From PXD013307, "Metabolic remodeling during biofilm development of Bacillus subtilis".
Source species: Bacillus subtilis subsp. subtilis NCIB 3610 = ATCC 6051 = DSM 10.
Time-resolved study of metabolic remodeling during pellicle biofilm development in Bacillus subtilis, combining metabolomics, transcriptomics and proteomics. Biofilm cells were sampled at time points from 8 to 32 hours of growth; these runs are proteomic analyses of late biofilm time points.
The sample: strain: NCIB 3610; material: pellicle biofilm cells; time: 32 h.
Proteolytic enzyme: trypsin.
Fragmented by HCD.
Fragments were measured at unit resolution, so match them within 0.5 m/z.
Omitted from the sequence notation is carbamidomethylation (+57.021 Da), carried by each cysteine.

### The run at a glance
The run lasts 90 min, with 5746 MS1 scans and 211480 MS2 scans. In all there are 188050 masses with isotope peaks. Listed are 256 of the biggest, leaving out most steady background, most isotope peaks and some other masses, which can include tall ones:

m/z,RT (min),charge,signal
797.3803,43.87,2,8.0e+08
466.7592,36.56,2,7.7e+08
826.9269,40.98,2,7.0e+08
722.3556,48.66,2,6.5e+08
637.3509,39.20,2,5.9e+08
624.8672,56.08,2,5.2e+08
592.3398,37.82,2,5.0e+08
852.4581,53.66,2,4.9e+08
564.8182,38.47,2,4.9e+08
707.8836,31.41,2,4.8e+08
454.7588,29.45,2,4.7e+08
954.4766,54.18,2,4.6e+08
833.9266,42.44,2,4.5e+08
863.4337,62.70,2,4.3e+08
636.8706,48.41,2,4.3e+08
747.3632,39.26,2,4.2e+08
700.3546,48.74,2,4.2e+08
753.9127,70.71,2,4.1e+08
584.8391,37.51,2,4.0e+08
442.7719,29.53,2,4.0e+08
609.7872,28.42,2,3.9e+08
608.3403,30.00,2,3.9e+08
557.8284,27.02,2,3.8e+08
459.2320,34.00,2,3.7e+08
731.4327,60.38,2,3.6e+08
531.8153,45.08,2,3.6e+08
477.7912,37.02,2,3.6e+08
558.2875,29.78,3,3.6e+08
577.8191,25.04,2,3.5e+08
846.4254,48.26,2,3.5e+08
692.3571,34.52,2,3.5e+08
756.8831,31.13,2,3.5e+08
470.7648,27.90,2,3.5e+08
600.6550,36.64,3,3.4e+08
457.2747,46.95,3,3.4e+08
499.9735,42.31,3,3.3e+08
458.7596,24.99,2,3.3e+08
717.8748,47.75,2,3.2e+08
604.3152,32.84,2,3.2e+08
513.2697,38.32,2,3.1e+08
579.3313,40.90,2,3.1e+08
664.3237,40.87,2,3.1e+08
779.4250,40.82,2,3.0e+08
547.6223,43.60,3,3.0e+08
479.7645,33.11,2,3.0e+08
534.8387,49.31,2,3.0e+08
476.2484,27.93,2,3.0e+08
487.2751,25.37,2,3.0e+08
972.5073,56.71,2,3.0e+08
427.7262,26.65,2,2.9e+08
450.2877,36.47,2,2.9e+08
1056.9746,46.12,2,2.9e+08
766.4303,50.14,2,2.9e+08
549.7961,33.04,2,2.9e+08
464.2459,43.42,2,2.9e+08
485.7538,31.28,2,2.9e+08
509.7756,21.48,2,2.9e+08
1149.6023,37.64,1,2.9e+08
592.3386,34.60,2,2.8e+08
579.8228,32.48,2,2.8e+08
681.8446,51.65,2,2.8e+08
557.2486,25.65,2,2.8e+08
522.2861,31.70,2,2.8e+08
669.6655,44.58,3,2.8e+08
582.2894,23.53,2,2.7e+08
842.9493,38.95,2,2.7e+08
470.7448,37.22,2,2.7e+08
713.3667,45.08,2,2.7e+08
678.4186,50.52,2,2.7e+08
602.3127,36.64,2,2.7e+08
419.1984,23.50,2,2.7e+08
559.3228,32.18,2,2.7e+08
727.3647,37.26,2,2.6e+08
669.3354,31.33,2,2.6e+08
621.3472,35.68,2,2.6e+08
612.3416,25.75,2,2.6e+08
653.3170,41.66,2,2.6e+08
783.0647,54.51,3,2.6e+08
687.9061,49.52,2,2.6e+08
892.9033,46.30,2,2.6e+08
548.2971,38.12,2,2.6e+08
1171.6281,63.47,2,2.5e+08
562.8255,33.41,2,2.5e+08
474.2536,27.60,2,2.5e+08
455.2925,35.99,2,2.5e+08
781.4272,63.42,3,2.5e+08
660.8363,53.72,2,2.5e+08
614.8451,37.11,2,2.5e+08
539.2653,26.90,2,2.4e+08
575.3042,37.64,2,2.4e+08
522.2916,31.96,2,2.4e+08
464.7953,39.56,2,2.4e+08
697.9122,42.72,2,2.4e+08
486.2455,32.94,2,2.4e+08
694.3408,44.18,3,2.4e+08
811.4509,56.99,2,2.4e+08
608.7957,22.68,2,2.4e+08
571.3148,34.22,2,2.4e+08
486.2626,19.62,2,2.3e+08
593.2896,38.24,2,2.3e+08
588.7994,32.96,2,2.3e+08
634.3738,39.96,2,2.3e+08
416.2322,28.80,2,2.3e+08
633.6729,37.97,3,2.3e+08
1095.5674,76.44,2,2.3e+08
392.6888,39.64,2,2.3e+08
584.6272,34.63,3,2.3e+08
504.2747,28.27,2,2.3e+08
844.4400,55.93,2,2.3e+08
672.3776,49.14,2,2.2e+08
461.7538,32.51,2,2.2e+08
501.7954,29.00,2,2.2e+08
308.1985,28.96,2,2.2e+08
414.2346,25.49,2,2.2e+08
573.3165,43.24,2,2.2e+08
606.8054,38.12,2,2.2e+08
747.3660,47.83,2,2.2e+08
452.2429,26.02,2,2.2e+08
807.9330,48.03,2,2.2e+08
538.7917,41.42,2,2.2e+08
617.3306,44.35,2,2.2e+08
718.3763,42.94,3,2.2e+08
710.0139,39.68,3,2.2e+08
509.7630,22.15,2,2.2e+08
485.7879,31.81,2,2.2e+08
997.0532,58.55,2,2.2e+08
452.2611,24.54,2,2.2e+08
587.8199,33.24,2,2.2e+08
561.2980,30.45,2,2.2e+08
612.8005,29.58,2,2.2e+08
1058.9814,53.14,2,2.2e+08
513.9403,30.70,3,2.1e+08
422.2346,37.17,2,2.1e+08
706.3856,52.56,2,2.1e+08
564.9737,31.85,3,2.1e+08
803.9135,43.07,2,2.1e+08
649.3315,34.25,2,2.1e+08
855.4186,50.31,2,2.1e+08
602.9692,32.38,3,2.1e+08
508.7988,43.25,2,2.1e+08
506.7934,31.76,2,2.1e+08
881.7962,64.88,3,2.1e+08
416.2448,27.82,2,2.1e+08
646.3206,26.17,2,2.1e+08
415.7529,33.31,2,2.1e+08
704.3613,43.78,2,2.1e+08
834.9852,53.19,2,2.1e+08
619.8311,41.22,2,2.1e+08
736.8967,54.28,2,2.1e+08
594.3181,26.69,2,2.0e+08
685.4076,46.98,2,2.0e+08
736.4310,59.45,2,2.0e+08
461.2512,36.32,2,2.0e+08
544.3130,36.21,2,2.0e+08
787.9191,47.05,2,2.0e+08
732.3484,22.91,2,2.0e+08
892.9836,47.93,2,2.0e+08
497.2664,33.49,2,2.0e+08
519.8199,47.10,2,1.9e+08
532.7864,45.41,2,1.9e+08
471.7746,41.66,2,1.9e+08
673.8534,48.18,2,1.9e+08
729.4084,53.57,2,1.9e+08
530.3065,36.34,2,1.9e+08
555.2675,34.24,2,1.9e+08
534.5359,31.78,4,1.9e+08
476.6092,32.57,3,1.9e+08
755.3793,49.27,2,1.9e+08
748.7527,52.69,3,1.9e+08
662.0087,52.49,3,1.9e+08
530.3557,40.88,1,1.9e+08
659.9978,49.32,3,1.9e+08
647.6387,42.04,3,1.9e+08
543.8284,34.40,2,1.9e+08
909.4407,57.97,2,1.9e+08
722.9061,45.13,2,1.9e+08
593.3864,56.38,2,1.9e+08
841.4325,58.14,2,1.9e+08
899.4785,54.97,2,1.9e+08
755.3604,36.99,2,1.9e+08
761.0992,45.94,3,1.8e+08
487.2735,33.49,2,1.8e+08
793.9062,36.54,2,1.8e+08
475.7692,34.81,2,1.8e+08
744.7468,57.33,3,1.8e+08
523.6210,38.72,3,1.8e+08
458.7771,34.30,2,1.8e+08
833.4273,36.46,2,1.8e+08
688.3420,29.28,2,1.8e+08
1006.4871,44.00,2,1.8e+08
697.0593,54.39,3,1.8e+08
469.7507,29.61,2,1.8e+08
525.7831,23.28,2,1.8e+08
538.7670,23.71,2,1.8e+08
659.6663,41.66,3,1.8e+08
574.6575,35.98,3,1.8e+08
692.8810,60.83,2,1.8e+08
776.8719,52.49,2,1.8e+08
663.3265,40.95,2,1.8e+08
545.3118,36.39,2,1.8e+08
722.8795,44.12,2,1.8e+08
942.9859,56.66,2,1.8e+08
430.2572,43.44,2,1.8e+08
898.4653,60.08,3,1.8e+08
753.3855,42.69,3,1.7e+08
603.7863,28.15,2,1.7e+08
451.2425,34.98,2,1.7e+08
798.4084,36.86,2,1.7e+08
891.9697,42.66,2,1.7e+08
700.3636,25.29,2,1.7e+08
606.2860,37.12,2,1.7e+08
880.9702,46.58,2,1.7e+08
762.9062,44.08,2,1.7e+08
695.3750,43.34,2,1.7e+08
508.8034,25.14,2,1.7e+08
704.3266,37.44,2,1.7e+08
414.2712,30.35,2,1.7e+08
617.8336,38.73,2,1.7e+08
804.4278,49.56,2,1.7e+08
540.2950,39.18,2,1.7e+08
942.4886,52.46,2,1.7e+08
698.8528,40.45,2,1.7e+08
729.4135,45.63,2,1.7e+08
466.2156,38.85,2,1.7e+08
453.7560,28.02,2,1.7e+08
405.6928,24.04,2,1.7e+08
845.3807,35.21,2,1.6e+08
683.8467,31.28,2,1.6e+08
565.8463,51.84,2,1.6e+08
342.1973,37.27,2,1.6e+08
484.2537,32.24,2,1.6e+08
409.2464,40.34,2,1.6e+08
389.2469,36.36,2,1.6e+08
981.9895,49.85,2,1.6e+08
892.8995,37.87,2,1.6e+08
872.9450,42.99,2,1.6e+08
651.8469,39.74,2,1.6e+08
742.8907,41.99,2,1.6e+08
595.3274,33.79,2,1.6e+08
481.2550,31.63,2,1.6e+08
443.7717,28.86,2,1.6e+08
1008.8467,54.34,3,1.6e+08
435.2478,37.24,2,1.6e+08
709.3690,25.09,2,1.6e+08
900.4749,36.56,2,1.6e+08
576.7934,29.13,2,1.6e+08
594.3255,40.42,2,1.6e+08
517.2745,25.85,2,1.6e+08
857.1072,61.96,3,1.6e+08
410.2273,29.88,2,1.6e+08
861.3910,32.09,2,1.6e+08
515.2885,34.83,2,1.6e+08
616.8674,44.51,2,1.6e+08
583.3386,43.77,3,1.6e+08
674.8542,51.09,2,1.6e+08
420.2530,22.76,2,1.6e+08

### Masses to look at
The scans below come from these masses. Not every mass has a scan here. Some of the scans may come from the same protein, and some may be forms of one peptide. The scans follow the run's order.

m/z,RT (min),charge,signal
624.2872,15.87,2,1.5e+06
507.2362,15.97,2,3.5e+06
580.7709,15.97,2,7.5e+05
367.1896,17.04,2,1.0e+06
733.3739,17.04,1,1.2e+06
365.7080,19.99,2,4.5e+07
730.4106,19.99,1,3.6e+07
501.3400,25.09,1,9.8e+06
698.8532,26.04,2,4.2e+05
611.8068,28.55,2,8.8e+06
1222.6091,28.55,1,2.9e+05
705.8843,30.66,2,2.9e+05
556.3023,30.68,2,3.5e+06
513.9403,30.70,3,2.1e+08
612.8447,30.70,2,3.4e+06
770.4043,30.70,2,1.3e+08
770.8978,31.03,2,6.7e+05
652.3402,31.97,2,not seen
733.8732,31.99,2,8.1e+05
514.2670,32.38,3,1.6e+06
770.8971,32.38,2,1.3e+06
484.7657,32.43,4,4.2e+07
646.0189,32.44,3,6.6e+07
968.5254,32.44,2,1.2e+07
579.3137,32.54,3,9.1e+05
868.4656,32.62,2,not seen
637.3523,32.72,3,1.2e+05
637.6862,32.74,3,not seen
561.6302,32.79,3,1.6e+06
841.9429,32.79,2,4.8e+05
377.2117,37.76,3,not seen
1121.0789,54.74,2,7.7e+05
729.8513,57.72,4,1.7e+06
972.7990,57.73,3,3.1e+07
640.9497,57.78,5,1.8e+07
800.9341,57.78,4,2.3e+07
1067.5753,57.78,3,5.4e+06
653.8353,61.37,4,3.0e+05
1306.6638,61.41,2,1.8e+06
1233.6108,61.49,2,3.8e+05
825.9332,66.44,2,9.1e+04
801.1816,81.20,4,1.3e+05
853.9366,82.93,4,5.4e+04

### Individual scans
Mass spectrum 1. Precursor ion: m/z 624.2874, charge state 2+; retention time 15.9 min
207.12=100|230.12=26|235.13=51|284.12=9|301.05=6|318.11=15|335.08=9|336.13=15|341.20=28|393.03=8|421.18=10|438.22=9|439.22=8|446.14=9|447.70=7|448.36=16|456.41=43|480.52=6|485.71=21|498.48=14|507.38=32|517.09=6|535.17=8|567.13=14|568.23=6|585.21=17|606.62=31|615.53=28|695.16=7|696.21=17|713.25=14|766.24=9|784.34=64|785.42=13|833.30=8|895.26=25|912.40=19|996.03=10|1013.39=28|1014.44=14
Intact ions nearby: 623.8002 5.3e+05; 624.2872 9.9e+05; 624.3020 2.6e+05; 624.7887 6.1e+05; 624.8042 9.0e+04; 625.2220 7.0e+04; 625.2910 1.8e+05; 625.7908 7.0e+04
Peak assignments: y2 at 284.12, y3 at 341.20, y5 at 585.21, y6 at 713.25, y7 at 784.34, y8 at 912.40, y9 at 1013.39, y9 2+ at 507.38, b2 at 235.13, b3 at 336.13, b5 at 535.17, y4-H2O at 438.22, y6-H2O at 695.16, y8-H2O 2+ at 447.70, b3-H2O at 318.11, b4-H2O at 446.14, b5-H2O at 517.09, a2 at 207.12, y8 2+ or y4 at 456.41, prec-H2O 2+ at 615.53, y7 isotope at 785.42, y9 isotope at 1014.44
Putative IDs:
- SFTQAQEDGHK, very high
Protein: Ketol-acid reductoisomerase (NADP(+)) (ilvC, P37253)

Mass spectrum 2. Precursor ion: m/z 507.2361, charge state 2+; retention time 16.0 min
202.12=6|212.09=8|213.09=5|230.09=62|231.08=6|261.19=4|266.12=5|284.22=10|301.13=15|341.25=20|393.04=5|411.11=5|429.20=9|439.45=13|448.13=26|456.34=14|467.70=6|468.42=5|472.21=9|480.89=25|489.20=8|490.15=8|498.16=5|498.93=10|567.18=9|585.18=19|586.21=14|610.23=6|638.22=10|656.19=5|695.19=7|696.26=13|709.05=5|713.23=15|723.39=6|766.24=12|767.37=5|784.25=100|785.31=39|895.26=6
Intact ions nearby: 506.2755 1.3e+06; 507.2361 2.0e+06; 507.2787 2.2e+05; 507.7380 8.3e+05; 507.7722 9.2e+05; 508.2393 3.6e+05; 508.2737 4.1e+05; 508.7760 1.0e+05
Against scan 1, this peptide measures about 234.10 Da lighter. The peaks in common include that scan's y3, y5 and y7. Shifted by that mass: scan 1's b5 to 301.13 (b3 here).
Peak assignments: y3 at 341.25, y4 at 456.34, y5 at 585.18, y7 at 784.25, b2 at 230.09, b3 at 301.13, b4 at 429.20, y2-H2O at 266.12, y5-H2O at 567.18, y6-H2O at 695.19, y6-NH3 at 696.26, y7-H2O at 766.24, y8-NH3 at 895.26, b2-H2O at 212.09, b4-H2O at 411.11, b6-NH3 at 656.19, a2 at 202.12, y6 or b7-NH3 at 713.23, prec-H2O 2+ at 498.16, y7 isotope at 785.31
Putative IDs:
- TQAQEDGHK, very high
Protein: Ketol-acid reductoisomerase (NADP(+)) (ilvC, P37253)

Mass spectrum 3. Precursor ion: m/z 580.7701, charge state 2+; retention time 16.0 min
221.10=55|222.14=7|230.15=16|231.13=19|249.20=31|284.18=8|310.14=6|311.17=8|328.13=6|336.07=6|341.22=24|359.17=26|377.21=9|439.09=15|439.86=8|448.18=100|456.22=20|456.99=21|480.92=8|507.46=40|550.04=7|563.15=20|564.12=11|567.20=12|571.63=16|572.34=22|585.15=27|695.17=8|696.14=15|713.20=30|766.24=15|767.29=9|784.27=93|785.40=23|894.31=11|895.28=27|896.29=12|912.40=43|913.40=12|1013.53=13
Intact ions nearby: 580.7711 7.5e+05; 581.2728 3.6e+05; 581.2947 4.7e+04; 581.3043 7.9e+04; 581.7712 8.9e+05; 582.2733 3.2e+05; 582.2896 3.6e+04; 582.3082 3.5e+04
Relative to scan 1, this peptide measures about 87.03 Da lighter. Shared peaks include that scan's y2, y3, y5, y6, y7, y8, y9 and y9 2+. Moved by the same mass: scan 1's b3 to 249.20 (b2 here), b5 to 448.18 (b4 here).
Peak assignments: y2 at 284.18, y3 at 341.22, y4 at 456.22, y5 at 585.15, y6 at 713.20, y7 at 784.27, y8 at 912.40, y8 2+ at 456.99, y9 at 1013.53, y9 2+ at 507.46, b2 at 249.20, b3 at 377.21, b4 at 448.18, y4-NH3 at 439.09, y5-H2O at 567.20, y6-H2O at 695.17, y7-H2O at 766.24, y8-H2O at 894.31, y8-NH3 at 895.28, b2-H2O at 231.13, b3-H2O at 359.17, a2 at 221.10, prec-H2O 2+ at 571.63, y7-H2O isotope at 767.29, y7 isotope at 785.40, y8-NH3 isotope at 896.29, y8 isotope at 913.40
Putative IDs:
- FTQAQEDGHK, very high
Protein: Ketol-acid reductoisomerase (NADP(+)) (ilvC, P37253)

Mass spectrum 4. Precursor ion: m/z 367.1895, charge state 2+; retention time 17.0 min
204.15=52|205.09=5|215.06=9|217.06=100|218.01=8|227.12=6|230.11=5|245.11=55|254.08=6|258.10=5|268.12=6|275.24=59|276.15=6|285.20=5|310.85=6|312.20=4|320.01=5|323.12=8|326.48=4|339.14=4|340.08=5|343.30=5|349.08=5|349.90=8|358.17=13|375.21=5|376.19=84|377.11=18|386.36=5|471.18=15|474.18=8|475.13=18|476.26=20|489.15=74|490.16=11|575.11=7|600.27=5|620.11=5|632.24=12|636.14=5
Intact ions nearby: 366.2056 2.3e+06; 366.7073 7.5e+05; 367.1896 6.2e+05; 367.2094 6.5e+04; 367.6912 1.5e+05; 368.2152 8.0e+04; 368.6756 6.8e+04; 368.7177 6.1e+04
Peak assignments: y2 at 204.15, y3 at 275.24, y4 at 376.19, y5 at 489.15, b2 at 245.11, y6-H2O at 600.27, b2-H2O at 227.12, b3-H2O at 340.08, a2 at 217.06, y4 isotope at 377.11, y5 isotope at 490.16
Putative IDs:
- DELTAGK, very high
Protein: Ketol-acid reductoisomerase (NADP(+)) (ilvC, P37253)

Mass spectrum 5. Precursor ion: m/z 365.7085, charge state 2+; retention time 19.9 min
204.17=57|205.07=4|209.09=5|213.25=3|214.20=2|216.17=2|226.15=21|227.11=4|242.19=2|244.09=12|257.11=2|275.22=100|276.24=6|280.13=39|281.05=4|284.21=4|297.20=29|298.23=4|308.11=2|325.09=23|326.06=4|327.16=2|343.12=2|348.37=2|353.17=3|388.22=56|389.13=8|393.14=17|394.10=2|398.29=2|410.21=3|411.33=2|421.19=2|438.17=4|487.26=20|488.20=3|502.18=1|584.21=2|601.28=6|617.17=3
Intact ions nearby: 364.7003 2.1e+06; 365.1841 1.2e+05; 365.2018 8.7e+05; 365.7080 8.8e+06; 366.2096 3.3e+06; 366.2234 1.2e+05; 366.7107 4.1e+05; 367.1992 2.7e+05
Peak assignments: y2 at 204.17, y3 at 275.22, y4 at 388.22, y5 at 487.26, y6 at 601.28, b2 at 244.09, b3 at 343.12, b2-H2O at 226.15, b3-H2O at 325.09, b4-H2O at 438.17, a2 at 216.17, y4 isotope at 389.13, y5 isotope at 488.20
Putative IDs:
- ENVLAGK, very high
Protein: Ketol-acid reductoisomerase (NADP(+)) (ilvC, P37253)

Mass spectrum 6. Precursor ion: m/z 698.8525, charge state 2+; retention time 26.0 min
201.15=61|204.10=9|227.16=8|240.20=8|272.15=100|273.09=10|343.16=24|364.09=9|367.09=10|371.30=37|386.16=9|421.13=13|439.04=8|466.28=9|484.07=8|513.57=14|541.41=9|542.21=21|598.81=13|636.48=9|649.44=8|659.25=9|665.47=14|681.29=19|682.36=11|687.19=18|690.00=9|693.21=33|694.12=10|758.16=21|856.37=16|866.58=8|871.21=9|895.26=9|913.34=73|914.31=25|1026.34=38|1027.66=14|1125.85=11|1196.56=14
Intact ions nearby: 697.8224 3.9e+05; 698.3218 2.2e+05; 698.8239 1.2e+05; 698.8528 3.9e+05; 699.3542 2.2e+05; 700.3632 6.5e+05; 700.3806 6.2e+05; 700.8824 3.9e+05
Peak assignments: y2 at 227.16, y3 at 364.09, y4 at 421.13, y7 at 693.21, y8 at 856.37, y9 at 913.34, y10 at 1026.34, y12 at 1196.56, y12 2+ at 598.81, b2 at 201.15, b3 at 272.15, b4 at 371.30, b6 at 541.41, b5-H2O at 466.28, a4 at 343.16, prec-H2O 2+ at 690.00, y7 isotope at 694.12, y9 isotope at 914.31
Putative IDs:
- TVAVIGYGSQGHAH, very high
Protein: Ketol-acid reductoisomerase (NADP(+)) (ilvC, P37253)

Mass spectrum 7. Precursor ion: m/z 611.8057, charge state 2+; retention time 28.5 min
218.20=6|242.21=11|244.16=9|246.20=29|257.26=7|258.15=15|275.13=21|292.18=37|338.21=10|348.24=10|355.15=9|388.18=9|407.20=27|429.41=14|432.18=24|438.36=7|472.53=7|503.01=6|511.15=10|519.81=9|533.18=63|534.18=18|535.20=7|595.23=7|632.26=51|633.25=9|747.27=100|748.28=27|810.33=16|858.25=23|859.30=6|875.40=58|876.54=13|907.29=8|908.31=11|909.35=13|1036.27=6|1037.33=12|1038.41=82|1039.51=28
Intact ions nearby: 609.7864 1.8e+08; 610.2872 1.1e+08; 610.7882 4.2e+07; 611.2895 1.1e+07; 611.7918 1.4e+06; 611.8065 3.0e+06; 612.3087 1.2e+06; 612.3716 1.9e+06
Peak assignments: y2 at 246.20, y4 at 432.18, y5 at 533.18, y6 at 632.26, y7 at 747.27, y8 at 875.40, y8 2+ at 438.36, y9 at 1038.41, y9 2+ at 519.81, b3 at 348.24, y5-H2O 2+ at 258.15, y8-NH3 at 858.25, y5 isotope at 534.18, y6 isotope at 633.25, y7 isotope at 748.28, y8-NH3 isotope at 859.30, y8 isotope at 876.54, y9 isotope at 1039.51
Putative IDs:
- AIYQDVTGEAR, very high
Protein: Ketol-acid reductoisomerase (NADP(+)) (ilvC, P37253)

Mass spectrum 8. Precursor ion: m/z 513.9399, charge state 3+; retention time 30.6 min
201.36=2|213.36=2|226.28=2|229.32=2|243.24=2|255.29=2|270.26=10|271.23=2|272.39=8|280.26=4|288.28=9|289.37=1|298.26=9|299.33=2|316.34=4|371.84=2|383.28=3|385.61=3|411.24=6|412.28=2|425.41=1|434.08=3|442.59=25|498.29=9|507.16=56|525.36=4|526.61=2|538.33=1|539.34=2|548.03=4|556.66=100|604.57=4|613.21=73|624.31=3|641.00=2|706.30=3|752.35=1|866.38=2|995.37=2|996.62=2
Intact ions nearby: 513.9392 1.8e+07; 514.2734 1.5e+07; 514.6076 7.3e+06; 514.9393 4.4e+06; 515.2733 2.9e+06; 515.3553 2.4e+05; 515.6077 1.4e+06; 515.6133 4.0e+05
Peak assignments: y2 at 272.39, y6 2+ at 385.61, y7 2+ at 442.59, y8 2+ at 507.16, y9 2+ at 556.66, y10 2+ at 613.21, y11 2+ at 706.30, b2 at 316.34, y4-NH3 at 525.36, b2-H2O at 298.26, a2 at 288.28
Putative IDs:
- EWIVENQVNRPR, very high
Protein: Ketol-acid reductoisomerase (NADP(+)) (ilvC, P37253)

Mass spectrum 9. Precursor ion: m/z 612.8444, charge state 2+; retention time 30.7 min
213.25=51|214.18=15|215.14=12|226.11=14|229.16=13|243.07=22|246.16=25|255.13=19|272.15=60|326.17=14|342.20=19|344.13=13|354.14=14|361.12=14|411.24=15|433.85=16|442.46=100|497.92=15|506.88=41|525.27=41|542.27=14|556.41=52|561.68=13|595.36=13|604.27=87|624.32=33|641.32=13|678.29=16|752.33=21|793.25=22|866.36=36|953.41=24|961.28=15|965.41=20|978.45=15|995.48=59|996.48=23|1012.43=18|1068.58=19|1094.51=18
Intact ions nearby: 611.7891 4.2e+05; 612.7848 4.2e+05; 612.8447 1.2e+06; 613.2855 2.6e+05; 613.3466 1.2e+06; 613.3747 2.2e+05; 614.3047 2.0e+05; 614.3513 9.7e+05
Against scan 8, this peptide measures about 315.12 Da lighter. The two peak together, so the shorter may have broken off the longer in the ion source. Shared peaks include scan 8's y2, y7 2+, y8 2+ and y9 2+.
Peak assignments: y2 at 272.15, y4 at 542.27, y5 at 641.32, y7 2+ at 442.46, y8 at 1012.43, y8 2+ at 506.88, y9 2+ at 556.41, b2 at 213.25, b3 at 342.20, b8 at 953.41, y2-NH3 at 255.13, y3-NH3 at 411.24, y6-NH3 at 752.33, y8-H2O 2+ at 497.92, y9-NH3 at 1094.51
Putative IDs:
- IVENQVNRPR, very high
Protein: Ketol-acid reductoisomerase (NADP(+)) (ilvC, P37253)

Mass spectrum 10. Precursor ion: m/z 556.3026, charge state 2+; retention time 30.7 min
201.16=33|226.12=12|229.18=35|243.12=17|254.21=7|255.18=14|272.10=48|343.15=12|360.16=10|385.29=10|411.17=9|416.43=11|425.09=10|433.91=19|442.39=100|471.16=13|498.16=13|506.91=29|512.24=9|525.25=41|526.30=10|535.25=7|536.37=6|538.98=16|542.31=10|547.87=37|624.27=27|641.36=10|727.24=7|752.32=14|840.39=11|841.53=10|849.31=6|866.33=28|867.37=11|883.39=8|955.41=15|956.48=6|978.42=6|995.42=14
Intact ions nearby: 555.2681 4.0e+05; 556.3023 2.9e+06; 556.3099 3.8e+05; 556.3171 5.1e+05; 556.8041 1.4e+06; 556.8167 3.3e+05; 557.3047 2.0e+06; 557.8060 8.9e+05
Against scan 9, the neutral mass is about 113.08 Da lighter. The two peak together, so the shorter may have broken off the longer in the ion source. Shared peaks include scan 9's y2, y4, y5, y7 2+ and y8 2+. Shifted by that mass: that scan's b3 to 229.18 (b2 here), b8 to 840.39 (b7 here).
Peak assignments: y2 at 272.10, y4 at 542.31, y5 at 641.36, y6 2+ at 385.29, y7 at 883.39, y7 2+ at 442.39, y8 2+ at 506.91, b2 at 229.18, b3 at 343.15, b4 at 471.16, b7 at 840.39, y2-H2O at 254.21, y2-NH3 at 255.18, y3-NH3 at 411.17, y4-NH3 at 525.25, a2 at 201.16, y4-NH3 isotope at 526.30
Putative IDs:
- VENQVNRPR, very high
Protein: Ketol-acid reductoisomerase (NADP(+)) (ilvC, P37253)

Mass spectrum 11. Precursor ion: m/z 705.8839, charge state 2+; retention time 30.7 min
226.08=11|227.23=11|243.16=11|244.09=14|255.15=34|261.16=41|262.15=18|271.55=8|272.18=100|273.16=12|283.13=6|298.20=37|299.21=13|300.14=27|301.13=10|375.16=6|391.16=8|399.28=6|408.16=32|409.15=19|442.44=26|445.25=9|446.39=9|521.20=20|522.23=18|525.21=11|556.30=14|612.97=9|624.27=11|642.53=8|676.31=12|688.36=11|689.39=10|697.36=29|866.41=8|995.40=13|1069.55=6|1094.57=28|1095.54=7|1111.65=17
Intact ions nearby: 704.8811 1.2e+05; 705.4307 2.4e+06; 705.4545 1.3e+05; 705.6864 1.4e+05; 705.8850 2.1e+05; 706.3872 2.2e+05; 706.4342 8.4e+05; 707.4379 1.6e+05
Against scan 8, the neutral mass is about 129.04 Da lighter. The two peak together, so the shorter may have broken off the longer in the ion source. Shared peaks include that scan's y7 2+, y9 2+ and y10 2+.
Peak assignments: y7 2+ at 442.44, y9 at 1111.65, y9 2+ at 556.30, y10 2+ at 612.97, b2 at 300.14, b3 at 399.28, b5 at 642.53, y2-NH3 at 255.15, y4-NH3 at 525.21, y7-NH3 at 866.41, y9-NH3 at 1094.57, b2-NH3 at 283.13, y2 or a2 at 272.18, b5-H2O or y5-NH3 at 624.27, y9-NH3 isotope at 1095.54
Putative IDs:
- WIVENQVNRPR, very high
Protein: Ketol-acid reductoisomerase (NADP(+)) (ilvC, P37253)

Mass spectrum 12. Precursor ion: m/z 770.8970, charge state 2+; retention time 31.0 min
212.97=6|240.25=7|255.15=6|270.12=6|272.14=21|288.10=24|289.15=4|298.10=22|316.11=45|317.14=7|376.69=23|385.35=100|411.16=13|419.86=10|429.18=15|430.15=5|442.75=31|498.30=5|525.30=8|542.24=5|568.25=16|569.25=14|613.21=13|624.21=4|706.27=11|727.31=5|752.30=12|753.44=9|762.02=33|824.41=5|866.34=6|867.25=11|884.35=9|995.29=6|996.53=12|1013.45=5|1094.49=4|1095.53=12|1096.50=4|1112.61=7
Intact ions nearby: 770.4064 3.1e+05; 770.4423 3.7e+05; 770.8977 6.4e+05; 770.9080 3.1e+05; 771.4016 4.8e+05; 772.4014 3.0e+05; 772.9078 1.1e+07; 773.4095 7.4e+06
Compared with scan 8, the neutral mass is about 0.98 Da heavier. The peaks in common include that scan's b2, y2, y6 2+, y7 2+, y10 2+ and y11 2+.
Peak assignments: y2 at 272.14, y4 at 542.24, y6 2+ at 385.35, y7 at 884.35, y7 2+ at 442.75, y8 at 1013.45, y9 at 1112.61, y10 2+ at 613.21, y11 2+ at 706.27, b2 at 316.11, b3 at 429.18, y2-NH3 at 255.15, y4-NH3 at 525.30, y6-NH3 at 752.30, y7-H2O at 866.34, y8-NH3 at 996.53, y8-H2O 2+ at 498.30, y9-H2O at 1094.49, b2-H2O at 298.10, b3-H2O at 411.16, a2 at 288.10, b9-H2O or y9-NH3 at 1095.53, prec-H2O 2+ at 762.02, b3 isotope at 430.15
Putative IDs:
- EWIVEN(deam)QVNRPR, low
- EWIVENQ(deam)VNRPR, very low
- EWIVENQVN(deam)RPR, very low
These differ only in where the modification sits.
Protein: Ketol-acid reductoisomerase (NADP(+)) (ilvC, P37253)

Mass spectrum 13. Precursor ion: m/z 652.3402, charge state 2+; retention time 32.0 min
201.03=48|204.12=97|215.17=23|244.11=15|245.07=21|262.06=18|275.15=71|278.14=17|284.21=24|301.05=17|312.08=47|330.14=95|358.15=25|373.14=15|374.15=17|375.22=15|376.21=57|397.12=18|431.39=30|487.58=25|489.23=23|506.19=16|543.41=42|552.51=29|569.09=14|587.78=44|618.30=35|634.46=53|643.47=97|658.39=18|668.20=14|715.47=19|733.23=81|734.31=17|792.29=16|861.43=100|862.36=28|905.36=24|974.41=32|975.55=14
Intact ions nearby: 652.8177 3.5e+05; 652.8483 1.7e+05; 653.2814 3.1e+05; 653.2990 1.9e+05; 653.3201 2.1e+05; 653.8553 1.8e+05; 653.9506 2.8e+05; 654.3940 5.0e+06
Compared with scan 4, the neutral mass is about 570.30 Da heavier. The peaks in common include that scan's y2, y3, y4 and y5.
Peak assignments: y2 at 204.12, y3 at 275.15, y4 at 376.21, y5 at 489.23, y6 at 618.30, y7 at 733.23, y8 at 861.43, y8 2+ at 431.39, y9 at 974.41, y10 2+ at 552.51, y11 2+ at 587.78, b2 at 201.03, b3 at 330.14, b3-H2O at 312.08, b6-H2O at 668.20, y4-H2O or y7-H2O 2+ at 358.15, prec-H2O 2+ at 643.47, y7 isotope at 734.31, y8 isotope at 862.36, y9 isotope at 975.55
Putative IDs:
- EAEIKDELTAGK, very high
Protein: Ketol-acid reductoisomerase (NADP(+)) (ilvC, P37253)

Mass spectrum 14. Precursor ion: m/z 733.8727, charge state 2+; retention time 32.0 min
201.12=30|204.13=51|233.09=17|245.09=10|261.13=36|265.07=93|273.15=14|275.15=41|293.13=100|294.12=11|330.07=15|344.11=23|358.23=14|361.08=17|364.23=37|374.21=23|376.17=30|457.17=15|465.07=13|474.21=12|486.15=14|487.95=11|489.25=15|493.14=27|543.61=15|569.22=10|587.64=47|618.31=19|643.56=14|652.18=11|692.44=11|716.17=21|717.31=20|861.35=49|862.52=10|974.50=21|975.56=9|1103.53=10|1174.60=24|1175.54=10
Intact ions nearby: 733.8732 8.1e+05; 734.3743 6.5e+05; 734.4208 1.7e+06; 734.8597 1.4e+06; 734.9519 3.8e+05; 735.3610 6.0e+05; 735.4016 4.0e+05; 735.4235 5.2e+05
Against scan 13, the neutral mass is about 163.07 Da heavier. The peaks in common include scan 13's y2, y3, y4, y5, y6, y8, y9 and y11 2+. Shifted by that mass: that scan's b2 to 364.23 (b3 here), b3 to 493.14 (b4 here).
Peak assignments: y2 at 204.13, y3 at 275.15, y4 at 376.17, y5 at 489.25, y6 at 618.31, y8 at 861.35, y9 at 974.50, y9 2+ at 487.95, y10 at 1103.53, y11 at 1174.60, y11 2+ at 587.64, b2 at 293.13, b3 at 364.23, b4 at 493.14, a2 at 265.07, y4-H2O or y7-H2O 2+ at 358.23, y8 isotope at 862.52, y9 isotope at 975.56
Putative IDs:
- YEAEIKDELTAGK, very high
Protein: Ketol-acid reductoisomerase (NADP(+)) (ilvC, P37253)

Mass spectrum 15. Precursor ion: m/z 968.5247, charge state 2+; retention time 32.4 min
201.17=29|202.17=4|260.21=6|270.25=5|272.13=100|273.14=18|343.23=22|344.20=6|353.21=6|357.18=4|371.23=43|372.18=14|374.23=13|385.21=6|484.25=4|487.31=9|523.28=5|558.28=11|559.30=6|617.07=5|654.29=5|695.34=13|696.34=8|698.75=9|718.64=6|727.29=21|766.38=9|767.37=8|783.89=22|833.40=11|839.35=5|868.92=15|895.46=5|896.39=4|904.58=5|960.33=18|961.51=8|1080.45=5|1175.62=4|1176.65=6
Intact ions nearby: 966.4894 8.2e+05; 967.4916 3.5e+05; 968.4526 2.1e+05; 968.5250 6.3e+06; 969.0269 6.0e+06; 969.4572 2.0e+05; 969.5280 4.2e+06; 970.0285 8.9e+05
Compared with scan 6, this peptide measures about 539.34 Da heavier. The peaks in common include scan 6's b2, b3 and b4. Shifted by that mass, divided by the ion's charge: that scan's y2 to 766.38 (y7 here), y12 2+ to 868.92 (y17 2+ here).
Peak assignments: y2 at 260.21, y3 at 374.23, y4 at 487.31, y5 at 558.28, y6 at 695.34, y7 at 766.38, y11 at 1175.62, y12 2+ at 617.07, y13 2+ at 698.75, y14 2+ at 727.29, y15 2+ at 783.89, y16 2+ at 833.40, y17 2+ at 868.92, b2 at 201.17, b3 at 272.13, b4 at 371.23, b5 at 484.25, b18 2+ at 895.46, y3-NH3 at 357.18, b4-H2O at 353.21, b6-H2O at 523.28, a4 at 343.23, b4 isotope at 372.18
Putative IDs:
- TVAVIGYGSQGHAHALNLK, very high
Protein: Ketol-acid reductoisomerase (NADP(+)) (ilvC, P37253)

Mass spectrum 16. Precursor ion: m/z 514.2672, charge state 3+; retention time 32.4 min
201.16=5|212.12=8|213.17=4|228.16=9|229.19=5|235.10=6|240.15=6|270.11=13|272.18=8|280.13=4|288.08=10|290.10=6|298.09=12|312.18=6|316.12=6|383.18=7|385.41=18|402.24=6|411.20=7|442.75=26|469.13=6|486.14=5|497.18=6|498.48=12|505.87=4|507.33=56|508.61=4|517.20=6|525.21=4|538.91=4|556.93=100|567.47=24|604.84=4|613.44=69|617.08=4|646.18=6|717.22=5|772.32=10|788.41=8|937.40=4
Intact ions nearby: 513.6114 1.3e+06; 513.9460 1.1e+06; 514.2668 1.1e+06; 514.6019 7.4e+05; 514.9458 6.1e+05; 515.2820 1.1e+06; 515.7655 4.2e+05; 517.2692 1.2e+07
Compared with scan 8, the neutral mass is about 0.98 Da heavier. Shared peaks include that scan's b2, y2, y6 2+, y7 2+, y8 2+, y9 2+ and y10 2+.
Peak assignments: y2 at 272.18, y6 2+ at 385.41, y7 2+ at 442.75, y8 2+ at 507.33, y9 2+ at 556.93, y10 2+ at 613.44, b2 at 316.12, b6 at 772.32, y8-H2O 2+ at 498.48, b2-H2O at 298.09, a2 at 288.08
Putative IDs:
- EWIVEN(deam)QVNRPR, high
- EWIVENQVN(deam)RPR, very low
These differ only in where the modification sits.
Protein: Ketol-acid reductoisomerase (NADP(+)) (ilvC, P37253)

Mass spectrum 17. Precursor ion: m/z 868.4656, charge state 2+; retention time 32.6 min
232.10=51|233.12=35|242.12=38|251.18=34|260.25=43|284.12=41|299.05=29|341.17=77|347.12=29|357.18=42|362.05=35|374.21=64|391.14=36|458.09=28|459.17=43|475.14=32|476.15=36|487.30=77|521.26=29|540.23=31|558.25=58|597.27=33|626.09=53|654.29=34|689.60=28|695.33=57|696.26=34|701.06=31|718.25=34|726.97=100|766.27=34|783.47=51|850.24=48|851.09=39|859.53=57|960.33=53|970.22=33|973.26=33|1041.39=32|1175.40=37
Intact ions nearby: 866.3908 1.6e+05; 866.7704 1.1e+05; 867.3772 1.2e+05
Against scan 15, the neutral mass is about 200.12 Da lighter. The peaks in common include that scan's y3, y4, y5, y6, y7, y11, y14 2+ and y15 2+. Moved by the same mass: scan 15's b5 to 284.12 (b3 here).
Peak assignments: y2 at 260.25, y3 at 374.21, y4 at 487.30, y5 at 558.25, y6 at 695.33, y7 at 766.27, y9 at 960.33, y11 at 1175.40, y14 2+ at 726.97, y15 2+ at 783.47, b3 at 284.12, b4 at 341.17, b11 at 1041.39, b11 2+ at 521.26, y2-H2O at 242.12, y5-H2O at 540.23, y13-H2O 2+ at 689.60, prec-H2O 2+ at 859.53
Putative IDs:
- AVIGYGSQGHAHALNLK, very high
Protein: Ketol-acid reductoisomerase (NADP(+)) (ilvC, P37253)

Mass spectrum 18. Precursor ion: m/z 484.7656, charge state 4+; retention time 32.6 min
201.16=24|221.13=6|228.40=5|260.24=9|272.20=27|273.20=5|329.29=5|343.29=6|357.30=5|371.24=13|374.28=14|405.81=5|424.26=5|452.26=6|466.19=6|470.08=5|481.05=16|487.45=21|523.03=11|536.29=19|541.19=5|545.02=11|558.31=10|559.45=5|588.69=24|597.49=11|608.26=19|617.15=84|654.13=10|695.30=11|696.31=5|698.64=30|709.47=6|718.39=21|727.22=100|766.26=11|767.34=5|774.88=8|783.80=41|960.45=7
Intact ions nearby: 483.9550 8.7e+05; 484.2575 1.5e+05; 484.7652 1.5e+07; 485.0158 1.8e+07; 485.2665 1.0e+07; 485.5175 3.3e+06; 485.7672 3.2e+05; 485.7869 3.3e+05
Same neutral mass as scan 15, in a different charge state and at about the same time. Recurring here: scan 15's y3, y4, y5, y6, y12 2+, y13 2+, y14 2+ and y15 2+.
Peak assignments: y2 at 260.24, y3 at 374.28, y4 at 487.45, y5 at 558.31, y6 at 695.30, y8 2+ at 452.26, y9 at 960.45, y9 2+ at 481.05, y10 2+ at 545.02, y11 2+ at 588.69, y12 2+ at 617.15, y13 2+ at 698.64, y14 2+ at 727.22, y15 2+ at 783.80, y15 3+ at 523.03, b2 at 201.16, b3 at 272.20, b4 at 371.24, b18 3+ at 597.49, y3-NH3 at 357.30, a4 at 343.29, y15-NH3 2+ or y15-H2O 2+ at 774.88, y5 isotope at 559.45, y6 isotope at 696.31
Putative IDs:
- TVAVIGYGSQGHAHALNLK, very high
Protein: Ketol-acid reductoisomerase (NADP(+)) (ilvC, P37253)

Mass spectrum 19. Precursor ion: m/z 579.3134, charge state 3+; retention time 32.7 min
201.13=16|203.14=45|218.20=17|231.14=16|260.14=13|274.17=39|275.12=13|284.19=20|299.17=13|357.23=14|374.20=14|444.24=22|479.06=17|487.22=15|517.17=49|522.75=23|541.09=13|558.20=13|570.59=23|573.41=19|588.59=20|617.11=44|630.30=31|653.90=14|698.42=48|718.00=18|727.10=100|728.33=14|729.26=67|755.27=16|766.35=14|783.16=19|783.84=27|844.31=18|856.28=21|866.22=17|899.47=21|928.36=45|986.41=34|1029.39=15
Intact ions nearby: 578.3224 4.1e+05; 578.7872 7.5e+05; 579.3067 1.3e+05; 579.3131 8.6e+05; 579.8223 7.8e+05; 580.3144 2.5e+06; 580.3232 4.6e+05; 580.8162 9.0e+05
Same neutral mass as scan 17, in a different charge state and at about the same time. The peaks in common include scan 17's b3, y2, y3, y4, y5, y7, y14 2+ and y15 2+.
Peak assignments: y2 at 260.14, y3 at 374.20, y4 at 487.22, y5 at 558.20, y7 at 766.35, y11 2+ at 588.59, y12 2+ at 617.11, y13 2+ at 698.42, y14 2+ at 727.10, y15 2+ at 783.84, y15 3+ at 522.75, b3 at 284.19, y3-NH3 at 357.23, y14-H2O 2+ at 718.00, b7-H2O at 630.30, prec-H2O 3+ at 573.41
Putative IDs:
- AVIGYGSQGHAHALNLK, very high
Protein: Ketol-acid reductoisomerase (NADP(+)) (ilvC, P37253)

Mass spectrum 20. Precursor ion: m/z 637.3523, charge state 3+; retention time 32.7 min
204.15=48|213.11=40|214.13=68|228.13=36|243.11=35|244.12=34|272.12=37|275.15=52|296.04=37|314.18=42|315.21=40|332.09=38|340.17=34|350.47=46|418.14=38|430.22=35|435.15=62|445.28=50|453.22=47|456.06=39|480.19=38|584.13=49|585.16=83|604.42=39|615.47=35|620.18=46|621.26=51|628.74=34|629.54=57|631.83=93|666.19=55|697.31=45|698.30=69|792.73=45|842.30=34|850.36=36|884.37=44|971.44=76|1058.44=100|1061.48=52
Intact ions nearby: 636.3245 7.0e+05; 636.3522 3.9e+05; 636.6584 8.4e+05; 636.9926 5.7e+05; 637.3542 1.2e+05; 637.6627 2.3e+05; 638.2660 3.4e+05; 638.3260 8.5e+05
Peak assignments: y2 at 204.15, y3 at 275.15, y8 2+ at 430.22, y9 at 971.44, y12 2+ at 629.54, y14 2+ at 792.73, y15 2+ at 842.30, y16 3+ at 604.42, b2 at 228.13
Putative IDs:
- VKVYYNGDIKENVLAGK, very high
Protein: Ketol-acid reductoisomerase (NADP(+)) (ilvC, P37253)

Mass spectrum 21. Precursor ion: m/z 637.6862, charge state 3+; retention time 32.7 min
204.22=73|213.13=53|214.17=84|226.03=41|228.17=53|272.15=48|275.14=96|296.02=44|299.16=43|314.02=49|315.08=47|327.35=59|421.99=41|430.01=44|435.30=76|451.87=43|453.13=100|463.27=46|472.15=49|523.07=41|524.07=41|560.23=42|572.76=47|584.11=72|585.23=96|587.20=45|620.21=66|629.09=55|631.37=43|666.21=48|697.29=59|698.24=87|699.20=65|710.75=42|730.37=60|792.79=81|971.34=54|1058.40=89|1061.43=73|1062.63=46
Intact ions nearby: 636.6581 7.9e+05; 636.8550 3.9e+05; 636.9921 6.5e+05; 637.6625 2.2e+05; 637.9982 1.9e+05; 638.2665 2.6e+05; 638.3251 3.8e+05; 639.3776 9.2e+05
Peak assignments: y2 at 204.22, y3 at 275.14, y7 at 730.37, y8 2+ at 430.01, y11 2+ at 572.76, y13 2+ at 710.75, y14 2+ at 792.79, b2 at 228.17, a3 at 299.16, b3 or b5 2+ at 327.35, prec-H2O 3+ at 631.37
Putative IDs:
- VKVYYNGDIKENVLAGK with an M+1 precursor, very high
Protein: Ketol-acid reductoisomerase (NADP(+)) (ilvC, P37253)

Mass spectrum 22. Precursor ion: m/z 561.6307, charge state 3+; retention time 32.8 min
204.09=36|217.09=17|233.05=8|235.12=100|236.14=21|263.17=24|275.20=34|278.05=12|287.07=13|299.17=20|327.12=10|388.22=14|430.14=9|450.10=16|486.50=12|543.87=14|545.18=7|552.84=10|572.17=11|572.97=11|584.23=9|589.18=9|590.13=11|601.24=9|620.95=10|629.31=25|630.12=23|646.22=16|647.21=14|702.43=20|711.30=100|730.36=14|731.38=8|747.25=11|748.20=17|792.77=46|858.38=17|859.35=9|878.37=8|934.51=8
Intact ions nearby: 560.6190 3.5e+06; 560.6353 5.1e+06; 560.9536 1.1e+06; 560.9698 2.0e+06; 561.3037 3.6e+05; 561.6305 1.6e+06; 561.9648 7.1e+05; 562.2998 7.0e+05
Compared with scan 20, the neutral mass is about 227.16 Da lighter. Shared peaks include that scan's y2, y3, y12 2+ and y14 2+.
Peak assignments: y2 at 204.09, y3 at 275.20, y4 at 388.22, y6 at 601.24, y7 at 730.36, y8 at 858.38, y8 3+ at 287.07, y9 2+ at 486.50, y10 2+ at 543.87, y11 2+ at 572.17, y12 2+ at 629.31, y13 2+ at 711.30, y14 2+ at 792.77, b2 at 263.17, a2 at 235.12, y7 isotope at 731.38, y8 isotope at 859.35
Putative IDs:
- VYYNGDIKENVLAGK, very high
Protein: Ketol-acid reductoisomerase (NADP(+)) (ilvC, P37253)

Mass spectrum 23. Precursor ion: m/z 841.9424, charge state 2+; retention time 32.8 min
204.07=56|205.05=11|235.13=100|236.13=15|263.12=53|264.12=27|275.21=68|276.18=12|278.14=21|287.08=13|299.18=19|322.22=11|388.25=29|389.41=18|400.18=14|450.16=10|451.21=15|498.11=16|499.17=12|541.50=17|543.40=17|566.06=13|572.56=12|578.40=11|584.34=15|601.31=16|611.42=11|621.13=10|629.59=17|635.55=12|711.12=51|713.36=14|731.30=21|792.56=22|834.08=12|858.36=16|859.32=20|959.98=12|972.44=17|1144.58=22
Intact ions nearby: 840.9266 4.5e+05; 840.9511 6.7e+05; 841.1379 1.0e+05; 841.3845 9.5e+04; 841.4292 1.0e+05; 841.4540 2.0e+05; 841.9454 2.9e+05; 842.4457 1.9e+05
Same neutral mass as scan 22, at another charge and at about the same time. The peaks in common include scan 22's y3, y4, y6, y8, y11 2+, y12 2+, y13 2+ and y14 2+.
Peak assignments: y2 at 204.07, y3 at 275.21, y4 at 388.25, y6 at 601.31, y8 at 858.36, y11 2+ at 572.56, y12 2+ at 629.59, y13 2+ at 711.12, y14 2+ at 792.56, b2 at 263.12, y6-NH3 at 584.34, y7-NH3 at 713.36, a2 at 235.13
Putative IDs:
- VYYNGDIKENVLAGK, very high
Protein: Ketol-acid reductoisomerase (NADP(+)) (ilvC, P37253)

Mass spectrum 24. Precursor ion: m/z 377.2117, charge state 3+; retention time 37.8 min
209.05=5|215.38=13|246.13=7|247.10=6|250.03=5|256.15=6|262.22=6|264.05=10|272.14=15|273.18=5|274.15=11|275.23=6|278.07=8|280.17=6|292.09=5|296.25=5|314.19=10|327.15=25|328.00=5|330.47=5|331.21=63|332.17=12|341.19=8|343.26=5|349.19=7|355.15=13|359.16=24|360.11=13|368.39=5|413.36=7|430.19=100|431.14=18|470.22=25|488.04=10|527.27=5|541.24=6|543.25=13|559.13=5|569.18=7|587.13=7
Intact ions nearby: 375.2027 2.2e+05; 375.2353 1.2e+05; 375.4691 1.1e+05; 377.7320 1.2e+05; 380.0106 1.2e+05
Peak assignments: y2 at 274.15, y3 at 331.21, y4 at 430.19, y5 at 543.25, y5 2+ at 272.14, b5 at 488.04, b6 at 587.13, y3-NH3 at 314.19, b4-H2O at 355.15, a3 at 246.13, y4 isotope at 431.14
Putative IDs:
- ESGVDVIVGVR, very high
Protein: Ketol-acid reductoisomerase (NADP(+)) (ilvC, P37253)

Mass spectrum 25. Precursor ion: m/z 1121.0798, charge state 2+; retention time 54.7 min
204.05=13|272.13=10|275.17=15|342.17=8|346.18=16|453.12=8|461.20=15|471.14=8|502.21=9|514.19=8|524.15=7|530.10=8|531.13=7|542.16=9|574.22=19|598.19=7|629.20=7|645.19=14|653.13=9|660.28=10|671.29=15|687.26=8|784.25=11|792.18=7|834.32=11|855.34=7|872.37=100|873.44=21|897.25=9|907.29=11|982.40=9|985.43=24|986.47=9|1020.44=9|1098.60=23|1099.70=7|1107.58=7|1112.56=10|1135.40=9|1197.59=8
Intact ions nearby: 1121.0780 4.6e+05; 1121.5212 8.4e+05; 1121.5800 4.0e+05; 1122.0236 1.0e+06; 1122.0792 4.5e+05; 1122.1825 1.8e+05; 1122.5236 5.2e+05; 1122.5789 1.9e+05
Peak assignments: y2 at 275.17, y5 at 660.28, y7 at 872.37, y8 at 985.43, y9 at 1098.60, y10 at 1197.59, b3 at 272.13, b5 at 471.14, b6 at 542.16, b7 at 671.29, b8 at 784.25, y7-NH3 at 855.34, b5-H2O at 453.12, b6-H2O at 524.15, b7-H2O at 653.13, y7 isotope at 873.44, y8 isotope at 986.47, y9 isotope at 1099.70
Putative IDs:
- EAAAQAEIIM(ox)VLLPDEQQQK, very high
Protein: Ketol-acid reductoisomerase (NADP(+)) (ilvC, P37253)

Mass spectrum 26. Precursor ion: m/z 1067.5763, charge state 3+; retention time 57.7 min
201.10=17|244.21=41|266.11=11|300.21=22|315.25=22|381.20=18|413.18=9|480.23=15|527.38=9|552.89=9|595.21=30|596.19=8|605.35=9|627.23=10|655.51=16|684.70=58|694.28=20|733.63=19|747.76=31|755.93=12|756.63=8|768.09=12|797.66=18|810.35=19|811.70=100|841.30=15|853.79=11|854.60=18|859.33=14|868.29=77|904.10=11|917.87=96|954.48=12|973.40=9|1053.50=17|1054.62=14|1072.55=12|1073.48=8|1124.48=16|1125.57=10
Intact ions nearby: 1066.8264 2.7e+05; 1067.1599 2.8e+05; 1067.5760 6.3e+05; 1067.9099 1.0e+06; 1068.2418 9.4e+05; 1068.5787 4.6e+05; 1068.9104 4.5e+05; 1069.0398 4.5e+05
Peak assignments: y2 at 244.21, y3 at 315.25, y5 at 527.38, y13 2+ at 684.70, y16 2+ at 854.60, b2 at 201.10, b3 at 300.21, b6 at 655.51, b9 at 973.40, b10 at 1072.55, b11 2+ at 605.35, b13 2+ at 747.76, b14 2+ at 811.70, b15 2+ at 868.29, b16 2+ at 917.87, b22 3+ at 810.35, b10 isotope at 1073.48
Putative IDs:
- SLVFAHGFNVHFHQIVPPADVDVFLVAPK, very high
Protein: Ketol-acid reductoisomerase (NADP(+)) (ilvC, P37253)

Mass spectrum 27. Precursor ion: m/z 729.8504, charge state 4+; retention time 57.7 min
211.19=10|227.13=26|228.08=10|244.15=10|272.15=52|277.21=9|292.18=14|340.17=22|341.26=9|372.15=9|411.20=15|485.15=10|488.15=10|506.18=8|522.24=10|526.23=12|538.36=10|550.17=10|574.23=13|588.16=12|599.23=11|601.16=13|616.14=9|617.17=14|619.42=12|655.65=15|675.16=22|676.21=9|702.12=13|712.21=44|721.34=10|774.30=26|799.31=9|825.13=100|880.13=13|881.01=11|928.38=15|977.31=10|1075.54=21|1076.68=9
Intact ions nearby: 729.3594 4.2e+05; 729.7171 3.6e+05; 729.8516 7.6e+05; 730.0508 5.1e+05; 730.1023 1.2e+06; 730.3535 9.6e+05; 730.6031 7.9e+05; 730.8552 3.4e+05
Peak assignments: y4 at 526.23, y6 at 799.31, y7 at 928.38, y8 at 1075.54, y8 2+ at 538.36, y11 2+ at 712.21, y13 2+ at 825.13, b5 at 506.18, b6 at 619.42, b10 at 977.31, y3-NH3 at 372.15, b5-H2O at 488.15, y8 isotope at 1076.68
Putative IDs:
- AGFETLTEAGYQPELAYFECLHELK, high
Protein: Ketol-acid reductoisomerase (NADP(+)) (ilvC, P37253)

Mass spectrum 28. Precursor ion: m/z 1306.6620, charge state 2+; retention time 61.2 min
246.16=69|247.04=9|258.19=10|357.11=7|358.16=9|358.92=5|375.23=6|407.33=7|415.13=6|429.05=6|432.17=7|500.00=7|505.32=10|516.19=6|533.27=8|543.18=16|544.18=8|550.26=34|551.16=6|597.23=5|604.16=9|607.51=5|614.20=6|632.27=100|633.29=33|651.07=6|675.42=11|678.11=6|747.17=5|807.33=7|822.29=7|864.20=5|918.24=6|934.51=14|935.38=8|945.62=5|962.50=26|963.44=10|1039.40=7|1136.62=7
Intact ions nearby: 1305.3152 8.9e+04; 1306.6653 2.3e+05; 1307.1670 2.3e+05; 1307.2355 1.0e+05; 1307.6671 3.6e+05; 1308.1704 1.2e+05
Compared with scan 7, the neutral mass is about 1389.71 Da heavier. The peaks in common include that scan's y2, y4 and y6.
Peak assignments: y2 at 246.16, y3 at 375.23, y4 at 432.17, y6 at 632.27, b2 at 258.19, b4 at 550.26, b9 at 962.50, y3-H2O at 357.11, y3-NH3 at 358.16, y4-NH3 at 415.13, y5-NH3 at 516.19, a9 at 934.51, y5 or b4-NH3 at 533.27, b4 isotope at 551.16, y6 isotope at 633.29, b9 isotope at 963.44
Putative IDs:
- RTYEQGAGVPALFAIYQDVTGEAR, high
Protein: Ketol-acid reductoisomerase (NADP(+)) (ilvC, P37253)

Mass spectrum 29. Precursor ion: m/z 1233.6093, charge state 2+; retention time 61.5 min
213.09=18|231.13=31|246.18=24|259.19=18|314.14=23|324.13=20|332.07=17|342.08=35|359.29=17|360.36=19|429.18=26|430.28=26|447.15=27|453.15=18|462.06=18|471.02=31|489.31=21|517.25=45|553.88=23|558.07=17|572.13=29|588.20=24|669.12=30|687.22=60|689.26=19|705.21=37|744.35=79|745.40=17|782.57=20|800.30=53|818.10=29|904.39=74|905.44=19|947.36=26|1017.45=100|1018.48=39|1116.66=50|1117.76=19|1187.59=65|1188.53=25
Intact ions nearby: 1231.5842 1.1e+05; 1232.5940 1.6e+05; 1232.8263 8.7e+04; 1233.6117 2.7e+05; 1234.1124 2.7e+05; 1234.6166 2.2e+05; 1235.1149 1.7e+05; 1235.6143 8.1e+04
Peak assignments: y2 at 246.18, y3 at 359.29, y4 at 430.28, y5 at 517.25, y8 at 744.35, y9 at 904.39, y10 at 1017.45, y11 at 1116.66, y12 at 1187.59, b6 at 705.21, b3-H2O at 342.08, b4-H2O at 471.02, b5-H2O at 572.13, b7-H2O at 800.30, b8-H2O at 947.36, a2 at 231.13, a3 at 332.07, y7 or b6-H2O at 687.22, y8 isotope at 745.40, y9 isotope at 905.44, y10 isotope at 1018.48, y11 isotope at 1117.76, y12 isotope at 1188.53
Putative IDs:
- EETETDLFGEQAVLCGGLSALVK, very high
Protein: Ketol-acid reductoisomerase (NADP(+)) (ilvC, P37253)

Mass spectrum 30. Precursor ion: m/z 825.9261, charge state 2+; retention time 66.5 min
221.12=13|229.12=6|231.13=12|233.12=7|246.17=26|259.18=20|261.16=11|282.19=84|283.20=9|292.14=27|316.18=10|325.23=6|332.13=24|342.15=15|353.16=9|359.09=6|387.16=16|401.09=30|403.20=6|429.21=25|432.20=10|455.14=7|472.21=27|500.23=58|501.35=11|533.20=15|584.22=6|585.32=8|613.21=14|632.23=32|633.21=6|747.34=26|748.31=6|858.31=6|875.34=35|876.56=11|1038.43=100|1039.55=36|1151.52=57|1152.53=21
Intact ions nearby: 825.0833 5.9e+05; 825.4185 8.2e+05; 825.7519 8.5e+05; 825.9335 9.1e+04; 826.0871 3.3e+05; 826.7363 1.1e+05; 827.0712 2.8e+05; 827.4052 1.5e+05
Compared with scan 7, the neutral mass is about 428.24 Da heavier. The peaks in common include that scan's y2, y4, y5, y6, y7, y8 and y9.
Peak assignments: y2 at 246.17, y4 at 432.20, y5 at 533.20, y6 at 632.23, y7 at 747.34, y8 at 875.34, y9 at 1038.43, y10 at 1151.52, b3 at 282.19, b4 at 429.21, b5 at 500.23, b6 at 613.21, y2-NH3 at 229.12, y8-NH3 at 858.31, a5 at 472.21, a6 at 585.32, b5 isotope at 501.35, y6 isotope at 633.21, y7 isotope at 748.31, y9 isotope at 1039.55, y10 isotope at 1152.53
Putative IDs:
- PALFAIYQDVTGEAR, very high
Protein: Ketol-acid reductoisomerase (NADP(+)) (ilvC, P37253)

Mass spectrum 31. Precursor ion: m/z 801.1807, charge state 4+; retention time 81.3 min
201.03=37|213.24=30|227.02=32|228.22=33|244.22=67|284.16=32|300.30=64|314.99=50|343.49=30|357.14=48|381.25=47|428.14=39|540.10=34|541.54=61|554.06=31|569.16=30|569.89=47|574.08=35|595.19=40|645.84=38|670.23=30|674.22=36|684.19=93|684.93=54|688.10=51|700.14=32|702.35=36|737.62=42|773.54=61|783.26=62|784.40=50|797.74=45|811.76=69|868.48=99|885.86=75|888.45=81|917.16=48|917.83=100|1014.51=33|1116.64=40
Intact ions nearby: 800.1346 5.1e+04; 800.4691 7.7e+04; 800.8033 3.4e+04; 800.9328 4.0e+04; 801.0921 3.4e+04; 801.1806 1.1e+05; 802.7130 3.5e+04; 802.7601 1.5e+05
Relative to scan 26, this peptide measures about 0.99 Da heavier. The peaks in common include scan 26's b2, b3, b14 2+, b15 2+, b16 2+ and y2.
Peak assignments: y2 at 244.22, y6 at 674.22, y7 at 773.54, y8 at 888.45, b2 at 201.03, b3 at 300.30, b14 2+ at 811.76, b15 2+ at 868.48, b16 2+ at 917.83
Putative IDs:
- SLVFAHGFN(deam)VHFHQIVPPADVDVFLVAPK, low
- SLVFAHGFNVHFHQ(deam)IVPPADVDVFLVAPK, very low
- SLVFAHGFNVHFHQIVPPADVDVFLVAPK with an M+1 precursor, very low
Protein: Ketol-acid reductoisomerase (NADP(+)) (ilvC, P37253)

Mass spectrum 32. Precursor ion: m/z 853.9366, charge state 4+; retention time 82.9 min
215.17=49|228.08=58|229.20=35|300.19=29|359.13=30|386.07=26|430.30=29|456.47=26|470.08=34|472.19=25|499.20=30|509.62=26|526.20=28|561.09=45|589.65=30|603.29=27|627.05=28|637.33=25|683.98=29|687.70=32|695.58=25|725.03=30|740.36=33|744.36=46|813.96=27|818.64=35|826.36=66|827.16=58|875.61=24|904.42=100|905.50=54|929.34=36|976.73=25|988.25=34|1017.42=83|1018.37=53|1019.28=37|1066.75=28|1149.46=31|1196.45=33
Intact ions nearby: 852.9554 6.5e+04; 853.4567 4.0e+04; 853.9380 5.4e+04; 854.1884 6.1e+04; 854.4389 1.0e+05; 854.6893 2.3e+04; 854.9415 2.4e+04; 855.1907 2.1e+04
Relative to scan 29, this peptide measures about 946.51 Da heavier. Recurring here: that scan's y3, y4, y8, y9 and y10.
Peak assignments: y3 at 359.13, y4 at 430.30, y8 at 744.36, y9 at 904.42, y10 at 1017.42, y10 2+ at 509.62, b3 at 228.08, b5 at 470.08, b11 2+ at 603.29, b15 2+ at 826.36, b21 2+ at 1149.46, y5-H2O at 499.20, y9 isotope at 905.50, y10 isotope at 1018.37
Putative IDs:
- AGVLETTFKEETETDLFGEQAVLCGGLSALVK, high
Protein: Ketol-acid reductoisomerase (NADP(+)) (ilvC, P37253)

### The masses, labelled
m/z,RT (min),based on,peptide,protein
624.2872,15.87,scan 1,SFTQAQEDGHK,ilvC
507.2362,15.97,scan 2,TQAQEDGHK,ilvC
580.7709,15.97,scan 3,FTQAQEDGHK,ilvC
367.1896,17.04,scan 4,DELTAGK,ilvC
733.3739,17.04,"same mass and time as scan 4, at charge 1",DELTAGK,ilvC
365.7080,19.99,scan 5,ENVLAGK,ilvC
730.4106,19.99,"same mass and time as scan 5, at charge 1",ENVLAGK,ilvC
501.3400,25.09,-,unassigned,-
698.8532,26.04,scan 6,TVAVIGYGSQGHAH,ilvC
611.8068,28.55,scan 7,AIYQDVTGEAR,ilvC
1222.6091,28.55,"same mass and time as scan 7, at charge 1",AIYQDVTGEAR,ilvC
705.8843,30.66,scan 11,WIVENQVNRPR,ilvC
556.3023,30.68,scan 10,VENQVNRPR,ilvC
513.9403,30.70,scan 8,EWIVENQVNRPR,ilvC
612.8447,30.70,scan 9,IVENQVNRPR,ilvC
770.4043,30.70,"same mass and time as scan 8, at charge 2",EWIVENQVNRPR,ilvC
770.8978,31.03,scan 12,EWIVEN(deam)QVNRPR (site uncertain),ilvC
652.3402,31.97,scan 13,EAEIKDELTAGK,ilvC
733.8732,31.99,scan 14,YEAEIKDELTAGK,ilvC
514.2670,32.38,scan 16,EWIVEN(deam)QVNRPR (site uncertain),ilvC
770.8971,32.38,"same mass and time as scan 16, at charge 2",EWIVEN(deam)QVNRPR (site uncertain),ilvC
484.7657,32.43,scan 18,TVAVIGYGSQGHAHALNLK,ilvC
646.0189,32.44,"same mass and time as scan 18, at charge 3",TVAVIGYGSQGHAHALNLK,ilvC
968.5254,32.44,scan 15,TVAVIGYGSQGHAHALNLK,ilvC
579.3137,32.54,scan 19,AVIGYGSQGHAHALNLK,ilvC
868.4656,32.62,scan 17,AVIGYGSQGHAHALNLK,ilvC
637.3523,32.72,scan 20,VKVYYNGDIKENVLAGK,ilvC
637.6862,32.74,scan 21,VKVYYNGDIKENVLAGK with an M+1 precursor,ilvC
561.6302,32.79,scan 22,VYYNGDIKENVLAGK,ilvC
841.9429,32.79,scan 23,VYYNGDIKENVLAGK,ilvC
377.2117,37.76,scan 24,ESGVDVIVGVR,ilvC
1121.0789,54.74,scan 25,EAAAQAEIIM(ox)VLLPDEQQQK,ilvC
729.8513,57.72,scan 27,AGFETLTEAGYQPELAYFECLHELK,ilvC
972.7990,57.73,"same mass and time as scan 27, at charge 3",AGFETLTEAGYQPELAYFECLHELK,ilvC
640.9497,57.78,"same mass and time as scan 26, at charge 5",SLVFAHGFNVHFHQIVPPADVDVFLVAPK,ilvC
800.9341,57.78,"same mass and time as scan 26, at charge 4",SLVFAHGFNVHFHQIVPPADVDVFLVAPK,ilvC
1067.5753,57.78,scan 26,SLVFAHGFNVHFHQIVPPADVDVFLVAPK,ilvC
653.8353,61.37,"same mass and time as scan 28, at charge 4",RTYEQGAGVPALFAIYQDVTGEAR,ilvC
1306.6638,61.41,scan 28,RTYEQGAGVPALFAIYQDVTGEAR,ilvC
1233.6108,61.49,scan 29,EETETDLFGEQAVLCGGLSALVK,ilvC
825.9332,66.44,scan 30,PALFAIYQDVTGEAR,ilvC
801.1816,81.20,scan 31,SLVFAHGFN(deam)VHFHQIVPPADVDVFLVAPK (modification uncertain),ilvC
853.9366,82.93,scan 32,AGVLETTFKEETETDLFGEQAVLCGGLSALVK,ilvC

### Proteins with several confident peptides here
- Scans 1, 2, 3, 4, 5, 6, 7, 8, 9, 10, 11, 12, 13, 14, 15, 16, 17, 18, 19, 20, 21, 22, 23, 24, 25, 26, 27, 28, 29, 30, 31 and 32: 25 peptides of Ketol-acid reductoisomerase (NADP(+)) (ilvC, P37253). These scans cover residues 2-48, 52-62, 68-87, 89-130, 138-161, 176-232 and 289-300 of its 342 residues.